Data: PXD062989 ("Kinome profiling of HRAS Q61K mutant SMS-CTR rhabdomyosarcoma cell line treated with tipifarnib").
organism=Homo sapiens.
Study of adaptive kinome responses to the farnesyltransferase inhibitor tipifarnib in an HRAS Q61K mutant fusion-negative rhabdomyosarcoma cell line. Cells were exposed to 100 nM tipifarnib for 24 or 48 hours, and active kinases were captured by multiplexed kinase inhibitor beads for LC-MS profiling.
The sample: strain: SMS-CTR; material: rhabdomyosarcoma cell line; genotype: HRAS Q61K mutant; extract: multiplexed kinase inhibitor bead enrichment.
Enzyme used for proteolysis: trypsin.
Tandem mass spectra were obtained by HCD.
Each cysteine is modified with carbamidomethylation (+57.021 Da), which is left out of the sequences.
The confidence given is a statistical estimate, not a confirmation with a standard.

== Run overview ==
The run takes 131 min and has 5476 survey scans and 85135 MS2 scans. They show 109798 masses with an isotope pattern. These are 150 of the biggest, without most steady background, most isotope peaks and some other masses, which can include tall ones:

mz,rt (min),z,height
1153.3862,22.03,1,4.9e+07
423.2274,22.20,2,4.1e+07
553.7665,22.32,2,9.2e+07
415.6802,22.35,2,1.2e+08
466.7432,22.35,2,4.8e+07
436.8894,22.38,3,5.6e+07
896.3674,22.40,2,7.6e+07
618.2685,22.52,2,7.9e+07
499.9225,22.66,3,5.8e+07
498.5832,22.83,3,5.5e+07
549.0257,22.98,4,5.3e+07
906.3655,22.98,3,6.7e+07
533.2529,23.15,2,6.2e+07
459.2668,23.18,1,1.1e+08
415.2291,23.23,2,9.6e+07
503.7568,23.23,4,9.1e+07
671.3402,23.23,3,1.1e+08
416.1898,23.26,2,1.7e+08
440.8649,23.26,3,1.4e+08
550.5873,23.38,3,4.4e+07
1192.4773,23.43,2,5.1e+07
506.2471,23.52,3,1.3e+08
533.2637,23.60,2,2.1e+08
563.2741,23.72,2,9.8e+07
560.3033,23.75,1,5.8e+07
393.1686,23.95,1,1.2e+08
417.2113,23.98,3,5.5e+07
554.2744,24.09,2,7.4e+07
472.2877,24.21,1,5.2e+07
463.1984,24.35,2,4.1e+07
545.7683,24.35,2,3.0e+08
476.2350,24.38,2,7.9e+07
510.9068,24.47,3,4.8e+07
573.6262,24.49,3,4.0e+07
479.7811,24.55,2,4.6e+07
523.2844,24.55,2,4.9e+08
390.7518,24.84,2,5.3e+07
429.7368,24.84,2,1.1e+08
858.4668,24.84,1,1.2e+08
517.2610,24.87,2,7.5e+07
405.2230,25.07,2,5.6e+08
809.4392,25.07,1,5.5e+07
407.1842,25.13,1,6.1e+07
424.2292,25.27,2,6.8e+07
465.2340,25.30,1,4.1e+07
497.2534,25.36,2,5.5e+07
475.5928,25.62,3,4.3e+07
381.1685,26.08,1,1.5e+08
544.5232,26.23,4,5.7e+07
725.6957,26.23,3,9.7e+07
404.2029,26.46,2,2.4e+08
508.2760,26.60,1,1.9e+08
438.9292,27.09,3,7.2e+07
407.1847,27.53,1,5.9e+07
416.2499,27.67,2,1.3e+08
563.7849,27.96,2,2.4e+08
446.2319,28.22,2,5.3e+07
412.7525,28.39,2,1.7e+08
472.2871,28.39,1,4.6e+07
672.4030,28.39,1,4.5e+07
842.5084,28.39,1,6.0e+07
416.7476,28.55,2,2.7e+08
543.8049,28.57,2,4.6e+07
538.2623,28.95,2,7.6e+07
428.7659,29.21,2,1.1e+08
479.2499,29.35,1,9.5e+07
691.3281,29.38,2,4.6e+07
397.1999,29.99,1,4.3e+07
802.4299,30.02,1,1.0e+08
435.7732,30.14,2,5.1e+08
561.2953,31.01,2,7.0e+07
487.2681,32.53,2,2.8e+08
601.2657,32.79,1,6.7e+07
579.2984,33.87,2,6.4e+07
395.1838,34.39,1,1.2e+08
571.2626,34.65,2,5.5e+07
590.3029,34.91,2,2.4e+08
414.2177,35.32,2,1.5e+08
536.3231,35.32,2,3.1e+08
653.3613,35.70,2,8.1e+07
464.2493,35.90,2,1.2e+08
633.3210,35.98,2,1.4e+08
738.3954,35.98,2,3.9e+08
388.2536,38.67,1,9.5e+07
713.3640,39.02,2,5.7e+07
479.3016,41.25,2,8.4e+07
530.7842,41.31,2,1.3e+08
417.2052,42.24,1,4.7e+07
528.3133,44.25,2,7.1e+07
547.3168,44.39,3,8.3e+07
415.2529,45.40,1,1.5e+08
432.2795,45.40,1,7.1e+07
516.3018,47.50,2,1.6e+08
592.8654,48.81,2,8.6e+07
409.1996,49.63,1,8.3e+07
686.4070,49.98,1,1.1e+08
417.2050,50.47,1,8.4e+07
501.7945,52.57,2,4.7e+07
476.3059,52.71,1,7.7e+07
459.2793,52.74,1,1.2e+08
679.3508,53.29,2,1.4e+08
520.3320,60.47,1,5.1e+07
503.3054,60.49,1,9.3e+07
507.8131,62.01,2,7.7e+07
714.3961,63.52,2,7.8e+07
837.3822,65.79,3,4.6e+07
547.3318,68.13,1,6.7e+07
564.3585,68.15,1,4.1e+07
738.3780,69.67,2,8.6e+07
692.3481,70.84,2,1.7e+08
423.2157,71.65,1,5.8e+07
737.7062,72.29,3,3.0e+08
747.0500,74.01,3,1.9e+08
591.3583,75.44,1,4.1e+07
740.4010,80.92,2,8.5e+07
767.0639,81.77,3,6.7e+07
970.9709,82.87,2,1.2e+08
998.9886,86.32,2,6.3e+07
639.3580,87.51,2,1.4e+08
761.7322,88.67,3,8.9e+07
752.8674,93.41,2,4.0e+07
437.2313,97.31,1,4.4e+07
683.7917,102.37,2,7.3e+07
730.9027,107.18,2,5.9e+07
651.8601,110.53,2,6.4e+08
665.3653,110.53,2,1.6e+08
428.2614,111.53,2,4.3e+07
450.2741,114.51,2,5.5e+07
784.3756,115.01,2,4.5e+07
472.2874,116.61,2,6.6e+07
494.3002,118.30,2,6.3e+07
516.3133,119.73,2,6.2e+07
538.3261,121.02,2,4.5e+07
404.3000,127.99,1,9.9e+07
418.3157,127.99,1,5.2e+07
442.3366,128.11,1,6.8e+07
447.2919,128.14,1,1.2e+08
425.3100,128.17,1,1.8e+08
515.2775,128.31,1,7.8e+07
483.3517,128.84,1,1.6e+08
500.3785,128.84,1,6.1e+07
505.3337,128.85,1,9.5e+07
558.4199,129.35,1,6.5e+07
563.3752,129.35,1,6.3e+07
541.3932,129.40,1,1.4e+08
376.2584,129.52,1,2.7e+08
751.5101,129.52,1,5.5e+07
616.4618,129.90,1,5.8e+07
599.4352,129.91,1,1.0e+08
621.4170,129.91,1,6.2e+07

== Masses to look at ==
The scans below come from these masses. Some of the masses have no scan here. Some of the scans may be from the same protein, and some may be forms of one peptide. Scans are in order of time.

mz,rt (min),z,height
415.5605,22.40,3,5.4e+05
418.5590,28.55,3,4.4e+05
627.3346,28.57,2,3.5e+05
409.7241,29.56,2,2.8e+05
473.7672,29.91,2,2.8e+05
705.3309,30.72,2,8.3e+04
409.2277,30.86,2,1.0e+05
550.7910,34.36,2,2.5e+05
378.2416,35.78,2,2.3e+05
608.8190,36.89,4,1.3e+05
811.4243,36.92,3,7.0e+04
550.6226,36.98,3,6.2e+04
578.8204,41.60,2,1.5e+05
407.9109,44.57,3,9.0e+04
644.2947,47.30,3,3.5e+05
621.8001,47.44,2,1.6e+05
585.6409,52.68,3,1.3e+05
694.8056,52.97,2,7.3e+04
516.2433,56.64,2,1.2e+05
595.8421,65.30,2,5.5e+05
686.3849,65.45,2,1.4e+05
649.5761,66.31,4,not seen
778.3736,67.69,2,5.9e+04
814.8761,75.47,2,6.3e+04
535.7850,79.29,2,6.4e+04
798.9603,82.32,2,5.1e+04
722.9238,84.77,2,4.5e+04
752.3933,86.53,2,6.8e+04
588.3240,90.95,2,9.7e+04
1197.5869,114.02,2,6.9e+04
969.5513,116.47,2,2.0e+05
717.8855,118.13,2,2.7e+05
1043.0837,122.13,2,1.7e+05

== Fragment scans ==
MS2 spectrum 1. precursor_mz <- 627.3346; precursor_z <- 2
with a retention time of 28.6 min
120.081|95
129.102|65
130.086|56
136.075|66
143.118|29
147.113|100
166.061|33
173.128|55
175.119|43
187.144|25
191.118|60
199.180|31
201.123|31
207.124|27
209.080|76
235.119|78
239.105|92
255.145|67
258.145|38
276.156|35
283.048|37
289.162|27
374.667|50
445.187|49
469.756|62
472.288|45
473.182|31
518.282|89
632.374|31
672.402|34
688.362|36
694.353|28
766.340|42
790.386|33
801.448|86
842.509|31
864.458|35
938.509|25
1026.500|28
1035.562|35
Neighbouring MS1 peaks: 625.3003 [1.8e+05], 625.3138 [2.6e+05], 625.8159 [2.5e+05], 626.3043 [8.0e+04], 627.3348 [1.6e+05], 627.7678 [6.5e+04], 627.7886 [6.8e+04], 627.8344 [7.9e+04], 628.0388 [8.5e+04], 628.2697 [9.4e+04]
Peak identities: 147.113 is y1, 120.081 is immonium F, 518.282 is y9++, 801.448 is y7, 129.102 is y1-H2O, 469.756 is y8++, 191.118 is a2, 130.086 is y1-NH3, 688.362 is y6, 1035.562 is y9, 938.509 is y8
Possible identities:
#1 AFPHLQDAQVK (99%)

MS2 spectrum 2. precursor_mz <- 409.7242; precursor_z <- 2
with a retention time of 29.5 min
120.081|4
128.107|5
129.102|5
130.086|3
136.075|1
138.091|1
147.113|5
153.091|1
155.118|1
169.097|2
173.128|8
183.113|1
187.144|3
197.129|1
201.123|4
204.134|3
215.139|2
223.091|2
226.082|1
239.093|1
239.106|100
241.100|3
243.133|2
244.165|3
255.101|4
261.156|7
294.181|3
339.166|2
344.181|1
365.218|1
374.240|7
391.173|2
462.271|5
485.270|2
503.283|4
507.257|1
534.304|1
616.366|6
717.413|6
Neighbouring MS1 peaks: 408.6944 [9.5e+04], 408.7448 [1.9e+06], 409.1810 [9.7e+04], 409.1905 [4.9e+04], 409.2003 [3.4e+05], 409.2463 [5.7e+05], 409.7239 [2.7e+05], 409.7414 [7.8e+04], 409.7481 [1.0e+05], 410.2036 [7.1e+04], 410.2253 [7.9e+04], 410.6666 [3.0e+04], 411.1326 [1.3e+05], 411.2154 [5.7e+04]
Peak identities: 129.102 is y1-H2O, 147.113 is y1, 462.271 is y4, 120.081 is immonium F, 130.086 is y1-NH3, 294.181 is y2, 339.166 is b3-H2O, 226.082 is b2-H2O, 507.257 is b5-H2O, 365.218 is y3
Possible identities:
#1 QDIPAFK (80%)

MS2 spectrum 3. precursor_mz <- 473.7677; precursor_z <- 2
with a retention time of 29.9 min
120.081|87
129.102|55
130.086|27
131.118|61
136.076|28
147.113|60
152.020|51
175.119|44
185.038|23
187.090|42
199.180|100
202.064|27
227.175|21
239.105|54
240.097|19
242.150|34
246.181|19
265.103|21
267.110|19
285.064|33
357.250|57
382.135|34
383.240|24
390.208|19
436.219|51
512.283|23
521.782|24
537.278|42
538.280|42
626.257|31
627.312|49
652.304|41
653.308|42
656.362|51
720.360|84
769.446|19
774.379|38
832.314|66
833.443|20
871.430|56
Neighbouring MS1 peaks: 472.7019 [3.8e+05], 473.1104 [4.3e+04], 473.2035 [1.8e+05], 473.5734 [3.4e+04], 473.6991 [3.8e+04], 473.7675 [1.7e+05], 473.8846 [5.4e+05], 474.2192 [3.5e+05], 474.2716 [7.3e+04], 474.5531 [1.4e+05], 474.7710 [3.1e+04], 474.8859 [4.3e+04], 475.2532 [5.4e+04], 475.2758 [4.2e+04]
Peak identities: 199.180 is a2, 720.360 is y6, 147.113 is y1, 357.250 is y3, 129.102 is y1-H2O, 656.362 is y6-CH4SO, 130.086 is y1-NH3, 227.175 is b2, 833.443 is y7, 769.446 is y7-CH4SO
Possible identities:
#1 LLTM[+15.9949]DPIK (98%)

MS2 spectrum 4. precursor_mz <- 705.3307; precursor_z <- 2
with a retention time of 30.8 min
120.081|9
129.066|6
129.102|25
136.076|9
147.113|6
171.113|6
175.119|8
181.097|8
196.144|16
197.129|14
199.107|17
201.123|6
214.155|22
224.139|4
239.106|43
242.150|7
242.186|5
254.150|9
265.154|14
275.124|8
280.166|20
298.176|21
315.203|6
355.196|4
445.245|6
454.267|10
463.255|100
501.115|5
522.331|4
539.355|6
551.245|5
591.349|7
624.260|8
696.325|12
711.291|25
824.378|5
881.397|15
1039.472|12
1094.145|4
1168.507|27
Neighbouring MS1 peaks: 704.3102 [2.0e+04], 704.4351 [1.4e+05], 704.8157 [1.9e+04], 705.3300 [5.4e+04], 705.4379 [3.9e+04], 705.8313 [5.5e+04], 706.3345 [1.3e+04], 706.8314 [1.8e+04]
Peak identities: 1168.507 is y11, 711.291 is y6, 214.155 is a2, 881.397 is y8, 1039.472 is y10, 696.325 is prec-H2O++, 624.260 is y5, 175.119 is y1, 242.150 is b2, 824.378 is y7, 224.139 is b2-H2O
Possible identities:
#1 QIEGTGISMSACR (99%)

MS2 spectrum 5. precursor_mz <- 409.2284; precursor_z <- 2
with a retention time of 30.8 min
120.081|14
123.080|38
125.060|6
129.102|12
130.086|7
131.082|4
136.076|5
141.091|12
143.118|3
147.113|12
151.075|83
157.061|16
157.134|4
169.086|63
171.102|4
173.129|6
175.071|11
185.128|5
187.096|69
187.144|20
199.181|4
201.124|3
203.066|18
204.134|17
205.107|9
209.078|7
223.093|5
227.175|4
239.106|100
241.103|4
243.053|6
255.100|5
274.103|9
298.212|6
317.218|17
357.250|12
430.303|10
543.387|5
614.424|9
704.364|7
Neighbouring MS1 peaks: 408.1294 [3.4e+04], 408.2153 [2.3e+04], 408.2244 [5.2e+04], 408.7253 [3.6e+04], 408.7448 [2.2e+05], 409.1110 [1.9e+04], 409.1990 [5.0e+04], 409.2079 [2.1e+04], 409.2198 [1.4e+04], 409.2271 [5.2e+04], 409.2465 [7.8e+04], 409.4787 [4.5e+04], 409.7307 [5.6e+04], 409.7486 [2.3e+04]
Peak identities: 187.144 is a2, 147.113 is y1, 357.250 is y3, 129.102 is y1-H2O, 704.364 is y6, 130.086 is y1-NH3
Possible identities:
#1 LTMDPIK (40%)

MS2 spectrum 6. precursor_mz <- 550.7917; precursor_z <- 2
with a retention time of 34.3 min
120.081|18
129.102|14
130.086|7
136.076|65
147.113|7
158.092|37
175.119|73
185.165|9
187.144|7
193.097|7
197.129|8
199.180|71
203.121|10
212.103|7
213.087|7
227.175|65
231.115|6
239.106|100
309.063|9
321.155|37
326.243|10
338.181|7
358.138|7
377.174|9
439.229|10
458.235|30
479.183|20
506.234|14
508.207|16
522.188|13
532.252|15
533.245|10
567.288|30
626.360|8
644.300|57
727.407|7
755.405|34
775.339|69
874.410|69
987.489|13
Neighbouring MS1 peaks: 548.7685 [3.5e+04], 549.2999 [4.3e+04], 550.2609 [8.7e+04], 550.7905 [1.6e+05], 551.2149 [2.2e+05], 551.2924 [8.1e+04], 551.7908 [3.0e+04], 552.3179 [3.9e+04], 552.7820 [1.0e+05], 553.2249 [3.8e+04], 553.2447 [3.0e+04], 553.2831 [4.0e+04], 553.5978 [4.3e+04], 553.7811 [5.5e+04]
Peak identities: 175.119 is y1, 199.180 is a2, 874.410 is y8, 775.339 is y7, 227.175 is b2, 644.300 is y6, 158.092 is y1-NH3, 458.235 is y4, 987.489 is y9, 203.121 is internal VM-CO, 326.243 is b3, 231.115 is internal VM
Possible identities:
#1 ILVMGEGPER (99%)

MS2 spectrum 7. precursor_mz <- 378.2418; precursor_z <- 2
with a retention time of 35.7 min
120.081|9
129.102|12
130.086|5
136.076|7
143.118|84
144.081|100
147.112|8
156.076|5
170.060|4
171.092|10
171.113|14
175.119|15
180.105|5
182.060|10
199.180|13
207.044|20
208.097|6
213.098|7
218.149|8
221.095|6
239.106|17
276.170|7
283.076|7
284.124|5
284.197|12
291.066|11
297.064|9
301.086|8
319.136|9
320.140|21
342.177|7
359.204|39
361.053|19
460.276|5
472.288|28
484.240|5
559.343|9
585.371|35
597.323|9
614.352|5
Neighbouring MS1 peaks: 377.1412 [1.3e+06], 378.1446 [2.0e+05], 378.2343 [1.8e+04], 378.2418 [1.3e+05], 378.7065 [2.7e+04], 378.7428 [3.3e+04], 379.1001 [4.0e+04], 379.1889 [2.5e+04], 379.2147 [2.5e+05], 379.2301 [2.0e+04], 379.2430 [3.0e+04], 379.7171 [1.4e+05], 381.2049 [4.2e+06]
Peak identities: 143.118 is a2, 359.204 is y3, 585.371 is y5, 472.288 is y4, 175.119 is y1, 171.113 is b2, 284.197 is b3, 342.177 is y3-NH3
Possible identities:
#1 GLLLPSR (95%)

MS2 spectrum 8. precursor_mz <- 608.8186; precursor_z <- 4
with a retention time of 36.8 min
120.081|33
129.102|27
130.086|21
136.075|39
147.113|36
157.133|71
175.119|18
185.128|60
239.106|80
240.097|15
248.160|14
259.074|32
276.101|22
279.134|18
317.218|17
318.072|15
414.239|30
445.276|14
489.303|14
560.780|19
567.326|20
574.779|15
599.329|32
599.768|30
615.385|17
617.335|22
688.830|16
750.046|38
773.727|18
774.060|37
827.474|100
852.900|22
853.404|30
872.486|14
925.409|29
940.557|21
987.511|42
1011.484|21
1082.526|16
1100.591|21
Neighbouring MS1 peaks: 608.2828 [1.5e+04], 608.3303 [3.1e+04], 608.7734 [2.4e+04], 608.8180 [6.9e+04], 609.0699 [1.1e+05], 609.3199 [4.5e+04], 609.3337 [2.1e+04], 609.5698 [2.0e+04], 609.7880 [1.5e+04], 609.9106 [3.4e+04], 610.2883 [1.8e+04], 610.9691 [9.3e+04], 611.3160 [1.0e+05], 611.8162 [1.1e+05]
Peak identities: 157.133 is a2, 185.128 is b2, 987.511 is y9, 750.046 is y20+++, 774.060 is y21+++ iso1, 147.113 is y1, 129.102 is y1-H2O, 130.086 is y1-NH3, 1100.591 is y10, 773.727 is y21+++, 615.385 is y6, 317.218 is y3, 445.276 is y4, 872.486 is y8
Possible identities:
#1 LAAQENRPVTDHLDEQAVQGLK (90%)

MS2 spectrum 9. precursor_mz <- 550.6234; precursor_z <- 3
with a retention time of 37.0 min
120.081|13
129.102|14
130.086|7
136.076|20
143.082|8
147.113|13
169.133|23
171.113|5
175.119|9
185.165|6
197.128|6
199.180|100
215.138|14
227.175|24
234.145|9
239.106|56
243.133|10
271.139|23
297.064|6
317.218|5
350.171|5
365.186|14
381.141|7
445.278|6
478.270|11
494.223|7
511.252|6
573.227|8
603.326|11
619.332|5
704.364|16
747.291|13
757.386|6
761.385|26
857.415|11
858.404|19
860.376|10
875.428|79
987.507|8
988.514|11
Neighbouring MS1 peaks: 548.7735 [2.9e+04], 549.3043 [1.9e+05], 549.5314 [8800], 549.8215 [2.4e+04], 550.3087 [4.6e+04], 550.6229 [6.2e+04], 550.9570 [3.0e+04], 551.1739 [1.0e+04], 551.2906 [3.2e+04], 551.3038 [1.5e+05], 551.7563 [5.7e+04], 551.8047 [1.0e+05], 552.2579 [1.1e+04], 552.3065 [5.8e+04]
Against scan 8, this peptide measures about 782.40 Da lighter. The peaks in common include scan 8's y1, y3, y4 and y9.
Peak identities: 169.133 is a2, 129.102 is y1-H2O, 147.113 is y1, 987.507 is y9, 130.086 is y1-NH3, 197.128 is b2, 445.278 is y4, 317.218 is y3, 619.332 is y11++
Possible identities:
#1 PVTDHLDEQAVQGLK (90%)

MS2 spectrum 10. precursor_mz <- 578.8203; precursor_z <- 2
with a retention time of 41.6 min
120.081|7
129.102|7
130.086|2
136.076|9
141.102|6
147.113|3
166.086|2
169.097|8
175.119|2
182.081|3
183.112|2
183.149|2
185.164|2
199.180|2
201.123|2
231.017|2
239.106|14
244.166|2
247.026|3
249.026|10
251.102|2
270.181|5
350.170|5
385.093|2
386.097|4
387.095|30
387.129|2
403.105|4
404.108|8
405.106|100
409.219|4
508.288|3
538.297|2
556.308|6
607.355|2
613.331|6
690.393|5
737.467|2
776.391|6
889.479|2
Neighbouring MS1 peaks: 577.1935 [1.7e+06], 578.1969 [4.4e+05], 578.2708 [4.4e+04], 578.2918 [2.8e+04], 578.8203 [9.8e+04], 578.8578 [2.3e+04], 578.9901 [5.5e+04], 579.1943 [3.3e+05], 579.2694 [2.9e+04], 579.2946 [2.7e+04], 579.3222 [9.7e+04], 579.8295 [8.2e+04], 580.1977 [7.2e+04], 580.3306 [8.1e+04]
Peak identities: 136.076 is immonium Y, 350.170 is y3, 690.393 is b7-H2O, 409.219 is b4, 508.288 is b5, 182.081 is y1, 201.123 is b2, 607.355 is b6, 183.112 is b2-H2O
Possible identities:
#1 VTHAVVTVPAY (90%)

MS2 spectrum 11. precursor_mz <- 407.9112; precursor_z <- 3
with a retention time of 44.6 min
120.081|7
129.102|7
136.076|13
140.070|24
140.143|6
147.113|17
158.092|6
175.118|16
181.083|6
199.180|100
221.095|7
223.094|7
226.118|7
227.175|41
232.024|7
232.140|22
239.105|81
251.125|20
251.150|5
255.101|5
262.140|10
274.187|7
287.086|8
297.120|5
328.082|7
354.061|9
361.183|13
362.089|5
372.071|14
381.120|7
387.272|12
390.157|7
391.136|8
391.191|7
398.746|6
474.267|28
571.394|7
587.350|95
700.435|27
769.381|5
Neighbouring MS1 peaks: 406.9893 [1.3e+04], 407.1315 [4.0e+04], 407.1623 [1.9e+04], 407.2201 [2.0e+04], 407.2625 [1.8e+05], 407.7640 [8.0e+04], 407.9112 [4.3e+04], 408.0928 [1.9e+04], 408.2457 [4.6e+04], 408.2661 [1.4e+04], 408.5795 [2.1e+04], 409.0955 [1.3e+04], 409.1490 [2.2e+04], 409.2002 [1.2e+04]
Peak identities: 199.180 is a2, 227.175 is b2, 147.113 is y1, 262.140 is y2, 129.102 is y1-H2O, 769.381 is y6
Possible identities:
#1 LIILHQLEDK (60%)

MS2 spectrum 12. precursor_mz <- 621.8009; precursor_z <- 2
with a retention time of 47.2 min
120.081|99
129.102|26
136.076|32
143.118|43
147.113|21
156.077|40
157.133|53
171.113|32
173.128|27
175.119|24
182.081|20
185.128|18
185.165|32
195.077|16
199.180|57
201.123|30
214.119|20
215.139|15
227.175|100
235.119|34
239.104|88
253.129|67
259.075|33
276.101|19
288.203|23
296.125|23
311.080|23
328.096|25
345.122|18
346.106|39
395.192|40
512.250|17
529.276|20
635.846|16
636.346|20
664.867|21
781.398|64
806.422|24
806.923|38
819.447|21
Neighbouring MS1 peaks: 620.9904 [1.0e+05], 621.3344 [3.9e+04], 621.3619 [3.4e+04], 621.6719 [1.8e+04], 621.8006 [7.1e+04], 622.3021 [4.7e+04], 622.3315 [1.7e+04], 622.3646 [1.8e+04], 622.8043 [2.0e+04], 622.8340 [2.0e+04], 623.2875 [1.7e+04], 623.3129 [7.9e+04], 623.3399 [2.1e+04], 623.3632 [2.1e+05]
Peak identities: 120.081 is immonium F, 253.129 is y2, 781.398 is y7, 156.077 is y1, 346.106 is b3-NH3, 235.119 is y2-H2O, 259.075 is b2-NH3, 529.276 is internal PGIFN, 276.101 is b2, 345.122 is b3-H2O
Possible identities:
#1 QM[+15.9949]SVPGIFNPH (80%)

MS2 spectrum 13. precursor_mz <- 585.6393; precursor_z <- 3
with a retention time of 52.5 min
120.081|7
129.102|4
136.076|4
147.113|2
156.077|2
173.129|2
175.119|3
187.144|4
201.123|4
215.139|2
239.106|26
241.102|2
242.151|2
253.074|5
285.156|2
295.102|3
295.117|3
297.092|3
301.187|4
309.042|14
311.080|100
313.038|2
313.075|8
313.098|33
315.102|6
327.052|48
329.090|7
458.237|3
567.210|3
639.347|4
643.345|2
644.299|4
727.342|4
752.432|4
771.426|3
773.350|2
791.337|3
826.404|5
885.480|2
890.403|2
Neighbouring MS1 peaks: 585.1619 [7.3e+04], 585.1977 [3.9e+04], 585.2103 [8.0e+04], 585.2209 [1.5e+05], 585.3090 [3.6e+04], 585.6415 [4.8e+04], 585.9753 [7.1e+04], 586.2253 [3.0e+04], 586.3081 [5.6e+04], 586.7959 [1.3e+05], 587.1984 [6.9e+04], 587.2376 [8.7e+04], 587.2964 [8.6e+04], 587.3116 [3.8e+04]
Against scan 6, the neutral mass is about 654.33 Da heavier. Recurring here: scan 6's y1, y4 and y6.
Peak identities: 826.404 is y8-CH4SO, 201.123 is a2, 727.342 is y7-CH4SO, 644.299 is y6, 639.347 is b6, 752.432 is b7, 791.337 is y7, 175.119 is y1, 458.237 is y4, 890.403 is y8
Possible identities:
#1 DLKPANILVM[+15.9949]GEGPER (90%)

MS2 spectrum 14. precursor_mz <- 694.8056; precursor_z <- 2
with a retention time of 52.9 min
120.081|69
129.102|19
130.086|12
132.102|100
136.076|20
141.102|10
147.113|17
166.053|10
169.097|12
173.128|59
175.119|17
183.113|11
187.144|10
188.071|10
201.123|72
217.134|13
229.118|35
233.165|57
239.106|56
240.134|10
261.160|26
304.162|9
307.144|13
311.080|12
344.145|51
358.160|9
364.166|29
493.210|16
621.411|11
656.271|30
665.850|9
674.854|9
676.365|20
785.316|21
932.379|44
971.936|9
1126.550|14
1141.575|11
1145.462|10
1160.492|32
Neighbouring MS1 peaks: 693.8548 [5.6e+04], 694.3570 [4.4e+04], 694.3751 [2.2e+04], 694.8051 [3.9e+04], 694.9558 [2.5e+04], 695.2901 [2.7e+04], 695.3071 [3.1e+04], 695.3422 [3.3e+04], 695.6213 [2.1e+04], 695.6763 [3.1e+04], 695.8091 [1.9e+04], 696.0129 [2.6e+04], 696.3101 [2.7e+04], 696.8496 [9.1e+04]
Peak identities: 201.123 is a2, 120.081 is immonium F, 233.165 is internal LF-CO, 344.145 is b3, 932.379 is y7, 229.118 is b2, 1160.492 is y9, 656.271 is y5, 364.166 is y3, 261.160 is internal LF, 785.316 is y6, 136.076 is immonium Y, 129.102 is y1-H2O, 147.113 is y1, 493.210 is y4, 307.144 is y2, 130.086 is y1-NH3, 358.160 is internal EDL
Possible identities:
#1 VEDLFEYEGCK (99%)

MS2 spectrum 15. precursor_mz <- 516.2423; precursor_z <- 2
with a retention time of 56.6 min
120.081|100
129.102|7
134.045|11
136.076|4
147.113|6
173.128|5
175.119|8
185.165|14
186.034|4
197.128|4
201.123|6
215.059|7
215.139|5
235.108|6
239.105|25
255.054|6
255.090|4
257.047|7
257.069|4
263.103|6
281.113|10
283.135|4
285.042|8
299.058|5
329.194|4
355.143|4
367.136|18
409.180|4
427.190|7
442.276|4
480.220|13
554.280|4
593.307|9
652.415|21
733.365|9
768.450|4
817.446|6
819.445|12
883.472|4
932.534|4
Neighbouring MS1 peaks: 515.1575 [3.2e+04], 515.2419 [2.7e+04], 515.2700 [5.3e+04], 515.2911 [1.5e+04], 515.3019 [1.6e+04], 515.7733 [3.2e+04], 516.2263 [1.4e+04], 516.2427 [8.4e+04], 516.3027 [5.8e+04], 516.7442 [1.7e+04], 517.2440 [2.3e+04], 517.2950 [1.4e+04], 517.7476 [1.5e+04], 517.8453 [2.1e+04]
Peak identities: 120.081 is immonium F, 367.136 is b3, 480.220 is b4, 134.045 is y1, 281.113 is y2, 733.365 is b7-H2O, 593.307 is b5, 263.103 is y2-H2O
Possible identities:
#1 DNHLLGTFD (99%)

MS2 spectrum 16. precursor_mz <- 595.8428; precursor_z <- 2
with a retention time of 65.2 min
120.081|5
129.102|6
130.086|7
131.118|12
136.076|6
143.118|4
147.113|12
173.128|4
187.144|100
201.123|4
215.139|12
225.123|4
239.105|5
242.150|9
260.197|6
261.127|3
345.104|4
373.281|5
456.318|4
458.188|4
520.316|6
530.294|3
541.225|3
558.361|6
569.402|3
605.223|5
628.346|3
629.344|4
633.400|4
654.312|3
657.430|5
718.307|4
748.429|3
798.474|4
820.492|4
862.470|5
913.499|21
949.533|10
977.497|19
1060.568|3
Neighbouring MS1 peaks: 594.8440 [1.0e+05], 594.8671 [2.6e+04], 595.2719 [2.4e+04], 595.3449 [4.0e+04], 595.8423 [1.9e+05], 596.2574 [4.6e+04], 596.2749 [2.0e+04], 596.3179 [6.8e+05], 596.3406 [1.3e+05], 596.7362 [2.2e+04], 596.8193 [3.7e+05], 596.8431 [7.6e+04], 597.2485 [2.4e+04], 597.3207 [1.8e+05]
Peak identities: 147.113 is y1, 949.533 is y8, 242.150 is b2, 130.086 is y1-NH3, 558.361 is y5, 129.102 is y1-H2O, 136.076 is immonium Y, 260.197 is y2, 373.281 is y3, 657.430 is y6, 225.123 is b2-NH3, 820.492 is y7, 530.294 is y9-H2O++, 1060.568 is y9-NH3
Possible identities:
#1 LQEYVANLLK (99%)

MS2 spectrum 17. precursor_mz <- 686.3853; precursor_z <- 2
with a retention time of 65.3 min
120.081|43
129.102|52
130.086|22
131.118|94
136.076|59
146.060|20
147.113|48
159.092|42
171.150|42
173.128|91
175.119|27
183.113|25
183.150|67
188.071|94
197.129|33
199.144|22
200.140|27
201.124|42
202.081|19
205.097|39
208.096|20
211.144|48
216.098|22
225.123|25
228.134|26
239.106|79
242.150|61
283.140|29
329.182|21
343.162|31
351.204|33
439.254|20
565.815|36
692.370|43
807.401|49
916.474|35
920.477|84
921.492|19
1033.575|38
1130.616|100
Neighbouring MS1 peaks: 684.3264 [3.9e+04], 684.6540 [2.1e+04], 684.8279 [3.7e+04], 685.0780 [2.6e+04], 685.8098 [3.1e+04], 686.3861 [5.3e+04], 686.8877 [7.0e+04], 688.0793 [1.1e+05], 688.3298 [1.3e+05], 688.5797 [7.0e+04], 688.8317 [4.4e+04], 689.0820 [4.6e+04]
Peak identities: 1130.616 is y10, 920.477 is y8, 242.150 is b2, 129.102 is y1-H2O, 807.401 is y7, 147.113 is y1, 692.370 is y6, 120.081 is immonium F, 1033.575 is y9, 565.815 is y10++, 351.204 is y3, 343.162 is internal LDN, 225.123 is b2-NH3, 130.086 is y1-NH3, 439.254 is internal PLLD
Possible identities:
#1 LQPLLDNQVGFK (99%)

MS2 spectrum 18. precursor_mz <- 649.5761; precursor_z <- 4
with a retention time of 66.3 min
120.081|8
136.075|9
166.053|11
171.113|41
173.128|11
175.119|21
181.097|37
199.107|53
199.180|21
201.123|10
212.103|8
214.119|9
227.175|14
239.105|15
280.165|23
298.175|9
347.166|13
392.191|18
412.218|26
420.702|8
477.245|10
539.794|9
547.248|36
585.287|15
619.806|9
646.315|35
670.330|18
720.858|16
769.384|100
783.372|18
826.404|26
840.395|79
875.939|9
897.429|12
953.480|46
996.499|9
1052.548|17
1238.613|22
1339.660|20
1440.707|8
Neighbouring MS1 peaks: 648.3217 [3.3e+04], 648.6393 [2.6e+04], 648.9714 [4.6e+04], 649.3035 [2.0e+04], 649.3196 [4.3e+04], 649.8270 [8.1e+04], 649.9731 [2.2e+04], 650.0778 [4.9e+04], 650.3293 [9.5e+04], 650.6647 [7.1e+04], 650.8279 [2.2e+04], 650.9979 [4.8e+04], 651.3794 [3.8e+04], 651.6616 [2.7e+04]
Peak identities: none made
Possible identities: unassigned

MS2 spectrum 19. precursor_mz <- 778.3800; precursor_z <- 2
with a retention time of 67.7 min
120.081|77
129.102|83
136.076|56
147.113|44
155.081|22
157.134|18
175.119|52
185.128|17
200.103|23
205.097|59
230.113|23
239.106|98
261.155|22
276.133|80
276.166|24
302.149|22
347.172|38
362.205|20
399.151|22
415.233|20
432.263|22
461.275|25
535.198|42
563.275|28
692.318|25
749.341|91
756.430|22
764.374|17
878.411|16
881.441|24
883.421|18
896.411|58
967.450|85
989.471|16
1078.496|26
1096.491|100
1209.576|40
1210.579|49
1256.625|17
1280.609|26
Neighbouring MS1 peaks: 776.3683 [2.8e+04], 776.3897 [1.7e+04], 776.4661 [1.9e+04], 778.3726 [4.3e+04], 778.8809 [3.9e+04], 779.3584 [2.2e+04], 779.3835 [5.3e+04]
Peak identities: 1096.491 is y10, 749.341 is y7, 967.450 is y9, 276.133 is b3, 120.081 is immonium F, 205.097 is b2, 896.411 is y8, 175.119 is y1, 1210.579 is y11 iso1, 1209.576 is y11, 347.172 is b4, 563.275 is y5, 1280.609 is y12, 692.318 is y6, 276.166 is y2, 200.103 is internal GAA, 157.134 is internal AL-CO, 185.128 is internal AL, 878.411 is y8-H2O
Possible identities:
#1 FGAALEAFGESAETR (90%)

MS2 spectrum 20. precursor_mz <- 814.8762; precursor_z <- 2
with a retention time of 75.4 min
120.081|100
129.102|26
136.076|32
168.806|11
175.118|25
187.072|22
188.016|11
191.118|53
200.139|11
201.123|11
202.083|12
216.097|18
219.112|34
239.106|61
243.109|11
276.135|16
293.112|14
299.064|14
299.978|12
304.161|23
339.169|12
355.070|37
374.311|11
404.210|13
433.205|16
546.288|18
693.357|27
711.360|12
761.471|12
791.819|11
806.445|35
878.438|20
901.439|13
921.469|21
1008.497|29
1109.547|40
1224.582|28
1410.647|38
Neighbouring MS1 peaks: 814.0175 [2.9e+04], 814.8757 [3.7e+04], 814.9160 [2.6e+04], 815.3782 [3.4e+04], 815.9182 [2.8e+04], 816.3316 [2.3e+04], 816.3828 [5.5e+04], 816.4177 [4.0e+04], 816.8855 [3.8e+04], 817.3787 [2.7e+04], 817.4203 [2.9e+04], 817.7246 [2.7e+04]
Peak identities: 120.081 is immonium F, 191.118 is a2, 1109.547 is y9, 1410.647 is y12, 806.445 is y6, 219.112 is b2, 1008.497 is y8, 1224.582 is y10, 693.357 is y5, 175.118 is y1, 304.161 is y2, 187.072 is internal GE, 921.469 is y7, 546.288 is y4, 433.205 is y3, 276.135 is b3
Possible identities:
#1 FAGEDTSDLFLEER (99%)

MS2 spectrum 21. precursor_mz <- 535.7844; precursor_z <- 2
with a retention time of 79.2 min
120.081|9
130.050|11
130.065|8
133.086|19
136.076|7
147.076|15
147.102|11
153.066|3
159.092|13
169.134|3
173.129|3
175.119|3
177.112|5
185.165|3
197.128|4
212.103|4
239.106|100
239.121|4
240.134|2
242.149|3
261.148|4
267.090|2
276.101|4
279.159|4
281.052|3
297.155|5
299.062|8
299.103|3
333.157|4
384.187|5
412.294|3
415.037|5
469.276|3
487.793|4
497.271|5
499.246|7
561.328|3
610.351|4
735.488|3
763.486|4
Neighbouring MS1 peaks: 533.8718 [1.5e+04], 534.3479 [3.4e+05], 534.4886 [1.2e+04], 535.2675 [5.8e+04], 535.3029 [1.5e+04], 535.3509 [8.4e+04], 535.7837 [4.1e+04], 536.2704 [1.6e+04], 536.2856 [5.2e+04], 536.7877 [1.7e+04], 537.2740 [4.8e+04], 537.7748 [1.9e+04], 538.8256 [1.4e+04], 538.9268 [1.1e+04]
Peak identities: 147.076 is y1, 159.092 is immonium W, 130.050 is y1-NH3, 497.271 is b5, 384.187 is b4, 610.351 is b6, 333.157 is y2, 469.276 is a5
Possible identities:
#1 SPAQILQWQ (99%)

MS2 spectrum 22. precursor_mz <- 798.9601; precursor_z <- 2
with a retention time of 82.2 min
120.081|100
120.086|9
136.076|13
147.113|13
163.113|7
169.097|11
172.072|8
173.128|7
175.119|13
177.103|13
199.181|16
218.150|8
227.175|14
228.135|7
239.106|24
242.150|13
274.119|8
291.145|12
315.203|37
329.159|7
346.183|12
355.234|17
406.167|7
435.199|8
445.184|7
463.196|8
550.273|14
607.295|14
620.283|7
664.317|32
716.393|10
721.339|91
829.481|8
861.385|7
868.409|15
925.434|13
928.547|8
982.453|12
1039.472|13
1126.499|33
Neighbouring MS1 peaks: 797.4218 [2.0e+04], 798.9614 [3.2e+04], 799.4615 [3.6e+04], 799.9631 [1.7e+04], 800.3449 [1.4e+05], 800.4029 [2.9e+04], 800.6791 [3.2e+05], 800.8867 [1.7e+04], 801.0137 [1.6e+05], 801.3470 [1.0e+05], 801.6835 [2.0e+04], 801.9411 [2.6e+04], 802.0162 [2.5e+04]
Peak identities: 315.203 is y3, 355.234 is b3, 199.181 is a2, 227.175 is b2, 147.113 is y1, 716.393 is y7, 218.150 is y2, 928.547 is y9, 829.481 is y8
Possible identities:
#1 ILQWQVLSNTVPAK (99%)

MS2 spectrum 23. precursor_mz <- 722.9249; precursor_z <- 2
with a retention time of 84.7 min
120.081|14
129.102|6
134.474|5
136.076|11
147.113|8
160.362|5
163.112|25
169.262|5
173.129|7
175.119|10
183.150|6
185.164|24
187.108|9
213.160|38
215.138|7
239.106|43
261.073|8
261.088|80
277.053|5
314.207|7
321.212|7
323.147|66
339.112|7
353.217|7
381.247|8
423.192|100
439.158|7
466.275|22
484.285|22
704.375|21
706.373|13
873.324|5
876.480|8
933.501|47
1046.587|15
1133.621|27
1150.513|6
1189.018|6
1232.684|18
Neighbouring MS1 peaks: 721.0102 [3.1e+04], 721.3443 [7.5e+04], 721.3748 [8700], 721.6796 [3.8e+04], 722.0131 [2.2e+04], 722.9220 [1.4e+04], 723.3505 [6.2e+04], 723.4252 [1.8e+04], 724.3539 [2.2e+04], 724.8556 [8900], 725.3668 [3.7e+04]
Peak identities: 933.501 is y9, 213.160 is b2, 1133.621 is y11, 185.164 is a2, 1232.684 is y12, 1046.587 is y10, 706.373 is y6, 175.119 is y1, 876.480 is y8, 381.247 is b4-H2O
Possible identities:
#1 LVVSLGGLTESTIR (99%)

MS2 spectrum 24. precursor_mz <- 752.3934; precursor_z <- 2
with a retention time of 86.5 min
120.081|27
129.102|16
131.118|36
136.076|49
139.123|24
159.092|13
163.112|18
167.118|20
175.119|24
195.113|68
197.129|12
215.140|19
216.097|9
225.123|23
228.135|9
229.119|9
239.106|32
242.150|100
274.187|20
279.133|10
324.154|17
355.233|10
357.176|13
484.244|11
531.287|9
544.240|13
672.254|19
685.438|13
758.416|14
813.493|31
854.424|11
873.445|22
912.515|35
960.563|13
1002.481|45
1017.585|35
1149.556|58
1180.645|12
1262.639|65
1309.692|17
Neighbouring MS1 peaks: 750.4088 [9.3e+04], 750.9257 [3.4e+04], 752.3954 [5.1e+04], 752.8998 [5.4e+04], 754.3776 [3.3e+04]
Peak identities: 242.150 is b2, 1262.639 is y10, 1149.556 is y9, 1002.481 is y8, 120.081 is immonium F, 175.119 is y1, 225.123 is b2-NH3, 873.445 is y7, 758.416 is y6, 357.176 is internal LNE, 355.233 is b3, 531.287 is y4
Possible identities:
#1 LQIFEDNLLNER (99%)

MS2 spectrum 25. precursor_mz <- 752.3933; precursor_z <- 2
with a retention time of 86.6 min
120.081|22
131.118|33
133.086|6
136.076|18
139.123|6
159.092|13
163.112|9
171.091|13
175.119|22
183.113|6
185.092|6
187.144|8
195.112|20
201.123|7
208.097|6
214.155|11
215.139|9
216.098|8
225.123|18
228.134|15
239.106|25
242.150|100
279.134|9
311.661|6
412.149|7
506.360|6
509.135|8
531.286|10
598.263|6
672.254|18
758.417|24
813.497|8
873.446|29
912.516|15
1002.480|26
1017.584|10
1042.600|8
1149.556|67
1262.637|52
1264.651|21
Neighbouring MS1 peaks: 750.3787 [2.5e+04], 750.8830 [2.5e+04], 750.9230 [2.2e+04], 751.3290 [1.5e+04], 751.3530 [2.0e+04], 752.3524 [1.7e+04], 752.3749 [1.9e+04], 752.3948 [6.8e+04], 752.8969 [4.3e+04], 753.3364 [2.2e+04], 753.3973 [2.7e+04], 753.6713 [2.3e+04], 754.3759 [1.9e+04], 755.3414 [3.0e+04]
The same precursor as scan 24 and at about the same time. Shared peaks include scan 24's b2, y1, y4, y6, y7, y8, y9 and y10.
Peak identities: 242.150 is b2, 1149.556 is y9, 1262.637 is y10, 873.446 is y7, 1002.480 is y8, 758.417 is y6, 175.119 is y1, 120.081 is immonium F, 225.123 is b2-NH3, 228.134 is internal NL, 214.155 is a2, 531.286 is y4
Possible identities:
#1 LQIFEDNLLNER (99%)

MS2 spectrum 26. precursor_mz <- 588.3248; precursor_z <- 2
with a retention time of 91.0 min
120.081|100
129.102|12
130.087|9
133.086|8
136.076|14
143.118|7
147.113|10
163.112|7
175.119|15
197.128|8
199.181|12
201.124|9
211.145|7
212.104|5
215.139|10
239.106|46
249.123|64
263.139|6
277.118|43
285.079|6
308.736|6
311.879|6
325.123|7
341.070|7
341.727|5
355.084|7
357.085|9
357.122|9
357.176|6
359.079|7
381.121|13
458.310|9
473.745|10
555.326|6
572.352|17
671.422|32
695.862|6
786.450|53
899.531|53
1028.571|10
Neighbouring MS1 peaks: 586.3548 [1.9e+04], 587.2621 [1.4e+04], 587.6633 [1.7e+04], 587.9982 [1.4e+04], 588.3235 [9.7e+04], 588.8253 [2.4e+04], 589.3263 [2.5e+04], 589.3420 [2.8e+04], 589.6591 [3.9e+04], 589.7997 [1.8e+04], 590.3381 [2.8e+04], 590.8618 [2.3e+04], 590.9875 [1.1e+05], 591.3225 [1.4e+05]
Peak identities: 120.081 is immonium F, 249.123 is a2, 899.531 is y8, 786.450 is y7, 277.118 is b2, 671.422 is y6, 572.352 is y5, 175.119 is y1, 1028.571 is y9, 458.310 is y4, 555.326 is y5-NH3
Possible identities:
#1 FEIDVNGILR (99%)

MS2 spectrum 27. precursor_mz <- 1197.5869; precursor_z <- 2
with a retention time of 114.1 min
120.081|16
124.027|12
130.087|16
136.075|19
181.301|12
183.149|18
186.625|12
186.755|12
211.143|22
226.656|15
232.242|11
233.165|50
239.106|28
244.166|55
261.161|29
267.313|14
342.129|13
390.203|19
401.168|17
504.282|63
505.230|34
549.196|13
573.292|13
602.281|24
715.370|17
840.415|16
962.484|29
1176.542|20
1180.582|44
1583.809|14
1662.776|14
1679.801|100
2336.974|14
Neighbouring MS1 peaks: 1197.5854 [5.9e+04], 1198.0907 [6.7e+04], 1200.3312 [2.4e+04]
Peak identities: 1679.801 is y15, 504.282 is y4, 244.166 is y2, 233.165 is a2, 1180.582 is y10, 505.230 is b4, 261.161 is b2, 962.484 is y8, 602.281 is b5, 211.143 is internal PL, 390.203 is b3, 136.075 is immonium Y, 183.149 is internal PL-CO, 715.370 is b6, 401.168 is internal PTSD, 120.081 is immonium F, 840.415 is y15++, 130.087 is y1-NH3, 1662.776 is y15-NH3, 342.129 is internal EDP
Possible identities:
#1 FLEDPLPTSDVFAGCQIPYPK (90%)

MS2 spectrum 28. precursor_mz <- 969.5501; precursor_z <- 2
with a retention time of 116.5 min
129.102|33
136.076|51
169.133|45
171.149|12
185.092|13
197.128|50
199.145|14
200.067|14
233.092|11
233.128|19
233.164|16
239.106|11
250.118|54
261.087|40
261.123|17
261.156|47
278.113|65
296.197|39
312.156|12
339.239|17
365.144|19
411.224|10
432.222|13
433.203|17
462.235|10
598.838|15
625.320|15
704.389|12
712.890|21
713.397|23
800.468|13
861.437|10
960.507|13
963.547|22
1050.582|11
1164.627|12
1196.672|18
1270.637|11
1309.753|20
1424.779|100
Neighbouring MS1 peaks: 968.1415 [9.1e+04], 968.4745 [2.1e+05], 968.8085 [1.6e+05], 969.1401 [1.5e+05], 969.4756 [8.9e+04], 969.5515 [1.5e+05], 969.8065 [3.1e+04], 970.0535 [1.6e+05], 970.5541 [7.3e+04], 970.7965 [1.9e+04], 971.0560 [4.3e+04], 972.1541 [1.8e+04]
Peak identities: 1424.779 is b13, 296.197 is internal PVV, 713.397 is b13++ iso1, 712.890 is b13++, 1309.753 is b12, 1196.672 is b11, 339.239 is internal PLK, 233.164 is a2, 625.320 is internal PLADLD, 598.838 is b11++, 800.468 is b7, 312.156 is internal DPV, 462.235 is b4, 411.224 is internal DPVV
Possible identities:
#1 LFNSPLKPLADLDPVVVT (85%)

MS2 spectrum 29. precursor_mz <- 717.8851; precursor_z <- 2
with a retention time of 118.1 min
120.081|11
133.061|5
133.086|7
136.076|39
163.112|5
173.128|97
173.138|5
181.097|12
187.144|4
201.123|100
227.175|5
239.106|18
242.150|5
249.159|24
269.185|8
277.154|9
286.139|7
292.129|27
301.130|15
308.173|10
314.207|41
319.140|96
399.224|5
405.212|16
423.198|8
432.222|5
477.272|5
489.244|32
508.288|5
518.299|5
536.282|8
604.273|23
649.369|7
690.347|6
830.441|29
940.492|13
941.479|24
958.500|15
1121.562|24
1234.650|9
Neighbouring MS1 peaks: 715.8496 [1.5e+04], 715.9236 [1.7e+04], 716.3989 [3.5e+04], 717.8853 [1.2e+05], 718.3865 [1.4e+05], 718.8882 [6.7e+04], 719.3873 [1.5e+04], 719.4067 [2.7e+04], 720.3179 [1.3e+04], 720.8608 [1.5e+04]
Peak identities: 201.123 is b2, 173.128 is a2, 319.140 is y2, 314.207 is b3, 136.076 is immonium Y, 489.244 is y4, 830.441 is y7, 292.129 is internal YQ, 1121.562 is y9, 249.159 is internal LY-CO, 941.479 is y8-NH3, 604.273 is y5, 405.212 is internal LYQ, 301.130 is y2-H2O, 958.500 is y8, 940.492 is y8-H2O, 308.173 is internal GIH, 1234.650 is y10, 277.154 is internal LY, 423.198 is internal DGIH, 286.139 is internal LDG, 399.224 is internal ILDG, 227.175 is internal LL, 518.299 is internal LLYQ, 242.150 is internal QI, 477.272 is b4, 432.222 is y3
Possible identities:
#1 SLLYQILDGIHY (99%)

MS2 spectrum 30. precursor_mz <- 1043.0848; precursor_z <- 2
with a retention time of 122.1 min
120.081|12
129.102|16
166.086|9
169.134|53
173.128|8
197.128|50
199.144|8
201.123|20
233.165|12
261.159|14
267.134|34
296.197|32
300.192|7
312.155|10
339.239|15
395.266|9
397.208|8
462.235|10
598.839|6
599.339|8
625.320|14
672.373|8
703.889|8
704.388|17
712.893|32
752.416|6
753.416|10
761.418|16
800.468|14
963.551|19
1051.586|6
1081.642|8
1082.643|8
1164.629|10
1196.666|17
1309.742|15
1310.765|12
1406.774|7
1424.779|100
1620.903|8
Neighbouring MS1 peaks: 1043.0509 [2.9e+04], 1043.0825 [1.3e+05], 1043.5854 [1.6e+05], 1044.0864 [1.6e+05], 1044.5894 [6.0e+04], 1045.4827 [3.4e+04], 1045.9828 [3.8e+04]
Against scan 28, the neutral mass is about 147.07 Da heavier. The peaks in common include that scan's b4, b7, b11, b11++, b12, b13 and b13++.
Peak identities: 1424.779 is b13, 169.134 is internal PV-CO, 197.128 is internal PV, 267.134 is y2, 712.893 is b13++, 296.197 is internal PVV, 201.123 is internal VT, 1196.666 is b11, 761.418 is b14++, 339.239 is internal PLK, 1309.742 is b12, 625.320 is internal PLADLD, 800.468 is b7, 261.159 is b2, 233.165 is a2, 120.081 is immonium F, 462.235 is b4, 312.155 is internal DPV, 395.266 is internal PVVV, 166.086 is y1, 1620.903 is b15, 397.208 is internal PLAD, 599.339 is b11++ iso1, 703.889 is b13-H2O++, 1082.643 is b10 iso1, 173.128 is internal VT-CO, 1081.642 is b10, 199.144 is internal VV, 672.373 is b6, 1406.774 is b13-H2O, 300.192 is internal VVT, 598.839 is b11++, 752.416 is b14-H2O++
Possible identities:
#1 LFNSPLKPLADLDPVVVTF (99%)

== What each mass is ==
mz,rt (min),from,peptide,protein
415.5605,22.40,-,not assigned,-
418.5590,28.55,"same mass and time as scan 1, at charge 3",AFPHLQDAQVK,XPO1
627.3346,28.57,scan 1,AFPHLQDAQVK,XPO1
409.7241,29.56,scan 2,QDIPAFK (uncertain),"XPO1, if the peptide is right"
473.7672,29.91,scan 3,LLTM[+15.9949]DPIK,CDK8
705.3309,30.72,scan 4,QIEGTGISMSACR,CDK8 (or a close relative)
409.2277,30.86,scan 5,LTMDPIK (only a guess),"CDK8, if the peptide is right"
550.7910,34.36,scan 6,ILVMGEGPER,CDK8 (or a close relative)
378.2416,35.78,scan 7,GLLLPSR,TBCD
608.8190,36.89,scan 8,LAAQENRPVTDHLDEQAVQGLK,TBCD
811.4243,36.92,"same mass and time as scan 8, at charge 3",LAAQENRPVTDHLDEQAVQGLK,TBCD
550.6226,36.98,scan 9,PVTDHLDEQAVQGLK,TBCD
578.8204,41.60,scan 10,VTHAVVTVPAY,HSPA5
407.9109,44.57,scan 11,LIILHQLEDK (uncertain),"NUP133, if the peptide is right"
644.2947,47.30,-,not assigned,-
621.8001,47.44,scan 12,QM[+15.9949]SVPGIFNPH (uncertain),"XPO1, if the peptide is right"
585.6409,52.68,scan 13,DLKPANILVM[+15.9949]GEGPER,CDK8 (or a close relative)
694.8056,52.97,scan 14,VEDLFEYEGCK,CDK8 (or a close relative)
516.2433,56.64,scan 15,DNHLLGTFD,HSPA5
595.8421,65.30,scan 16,LQEYVANLLK,XPO1
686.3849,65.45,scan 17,LQPLLDNQVGFK,PSMB1
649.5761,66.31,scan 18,not assigned,-
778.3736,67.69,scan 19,FGAALEAFGESAETR,TBCD
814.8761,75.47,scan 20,FAGEDTSDLFLEER,XPO1
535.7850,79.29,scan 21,SPAQILQWQ,"CSN3 of Bos taurus, a contaminant"
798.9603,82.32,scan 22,ILQWQVLSNTVPAK,"CSN3 of Bos taurus, a contaminant"
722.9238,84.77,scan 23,LVVSLGGLTESTIR,TBCD
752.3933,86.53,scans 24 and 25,LQIFEDNLLNER,TBCD
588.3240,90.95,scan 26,FEIDVNGILR,HSPA5
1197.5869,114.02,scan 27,FLEDPLPTSDVFAGCQIPYPK,CDK8
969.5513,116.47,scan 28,LFNSPLKPLADLDPVVVT,CDK8 (or a close relative)
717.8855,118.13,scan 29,SLLYQILDGIHY,CDK8 (or a close relative)
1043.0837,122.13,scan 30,LFNSPLKPLADLDPVVVTF,CDK8 (or a close relative)

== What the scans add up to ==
- Scans 1, 16 and 20: 3 peptides of Exportin-1 (XPO1, O14980). These scans cover residues 974-983, 985-995 and 1025-1038 of its 1071 residues. Scans 2 and 12 may belong here too.
- Scans 3, 4, 6, 13, 14, 27, 28, 29 and 30: 9 peptides of Cyclin-dependent kinase 8 (CDK8, P49336). These scans cover residues 16-26, 53-65, 130-141, 151-166, 179-197, 315-322 and 335-355 of its 464 residues. 7 of the peptides could also come from a close relative. Scan 5 may belong here too.
- Scans 7, 8, 9, 19, 23, 24 and 25: 6 peptides of Tubulin-specific chaperone D (TBCD, Q9BTW9). These scans cover residues 23-37, 430-436, 635-656, 986-999 and 1027-1038 of its 1192 residues.
- Scans 10, 15 and 26: 3 peptides of Endoplasmic reticulum chaperone BiP (HSPA5, P11021). These scans cover residues 165-175, 475-483 and 501-510 of its 654 residues.
- Scans 21 and 22: 2 peptides of Kappa-casein (CSN3, P02668, Bos taurus), a common contaminant. These scans cover residues 90-107 of its 190 residues.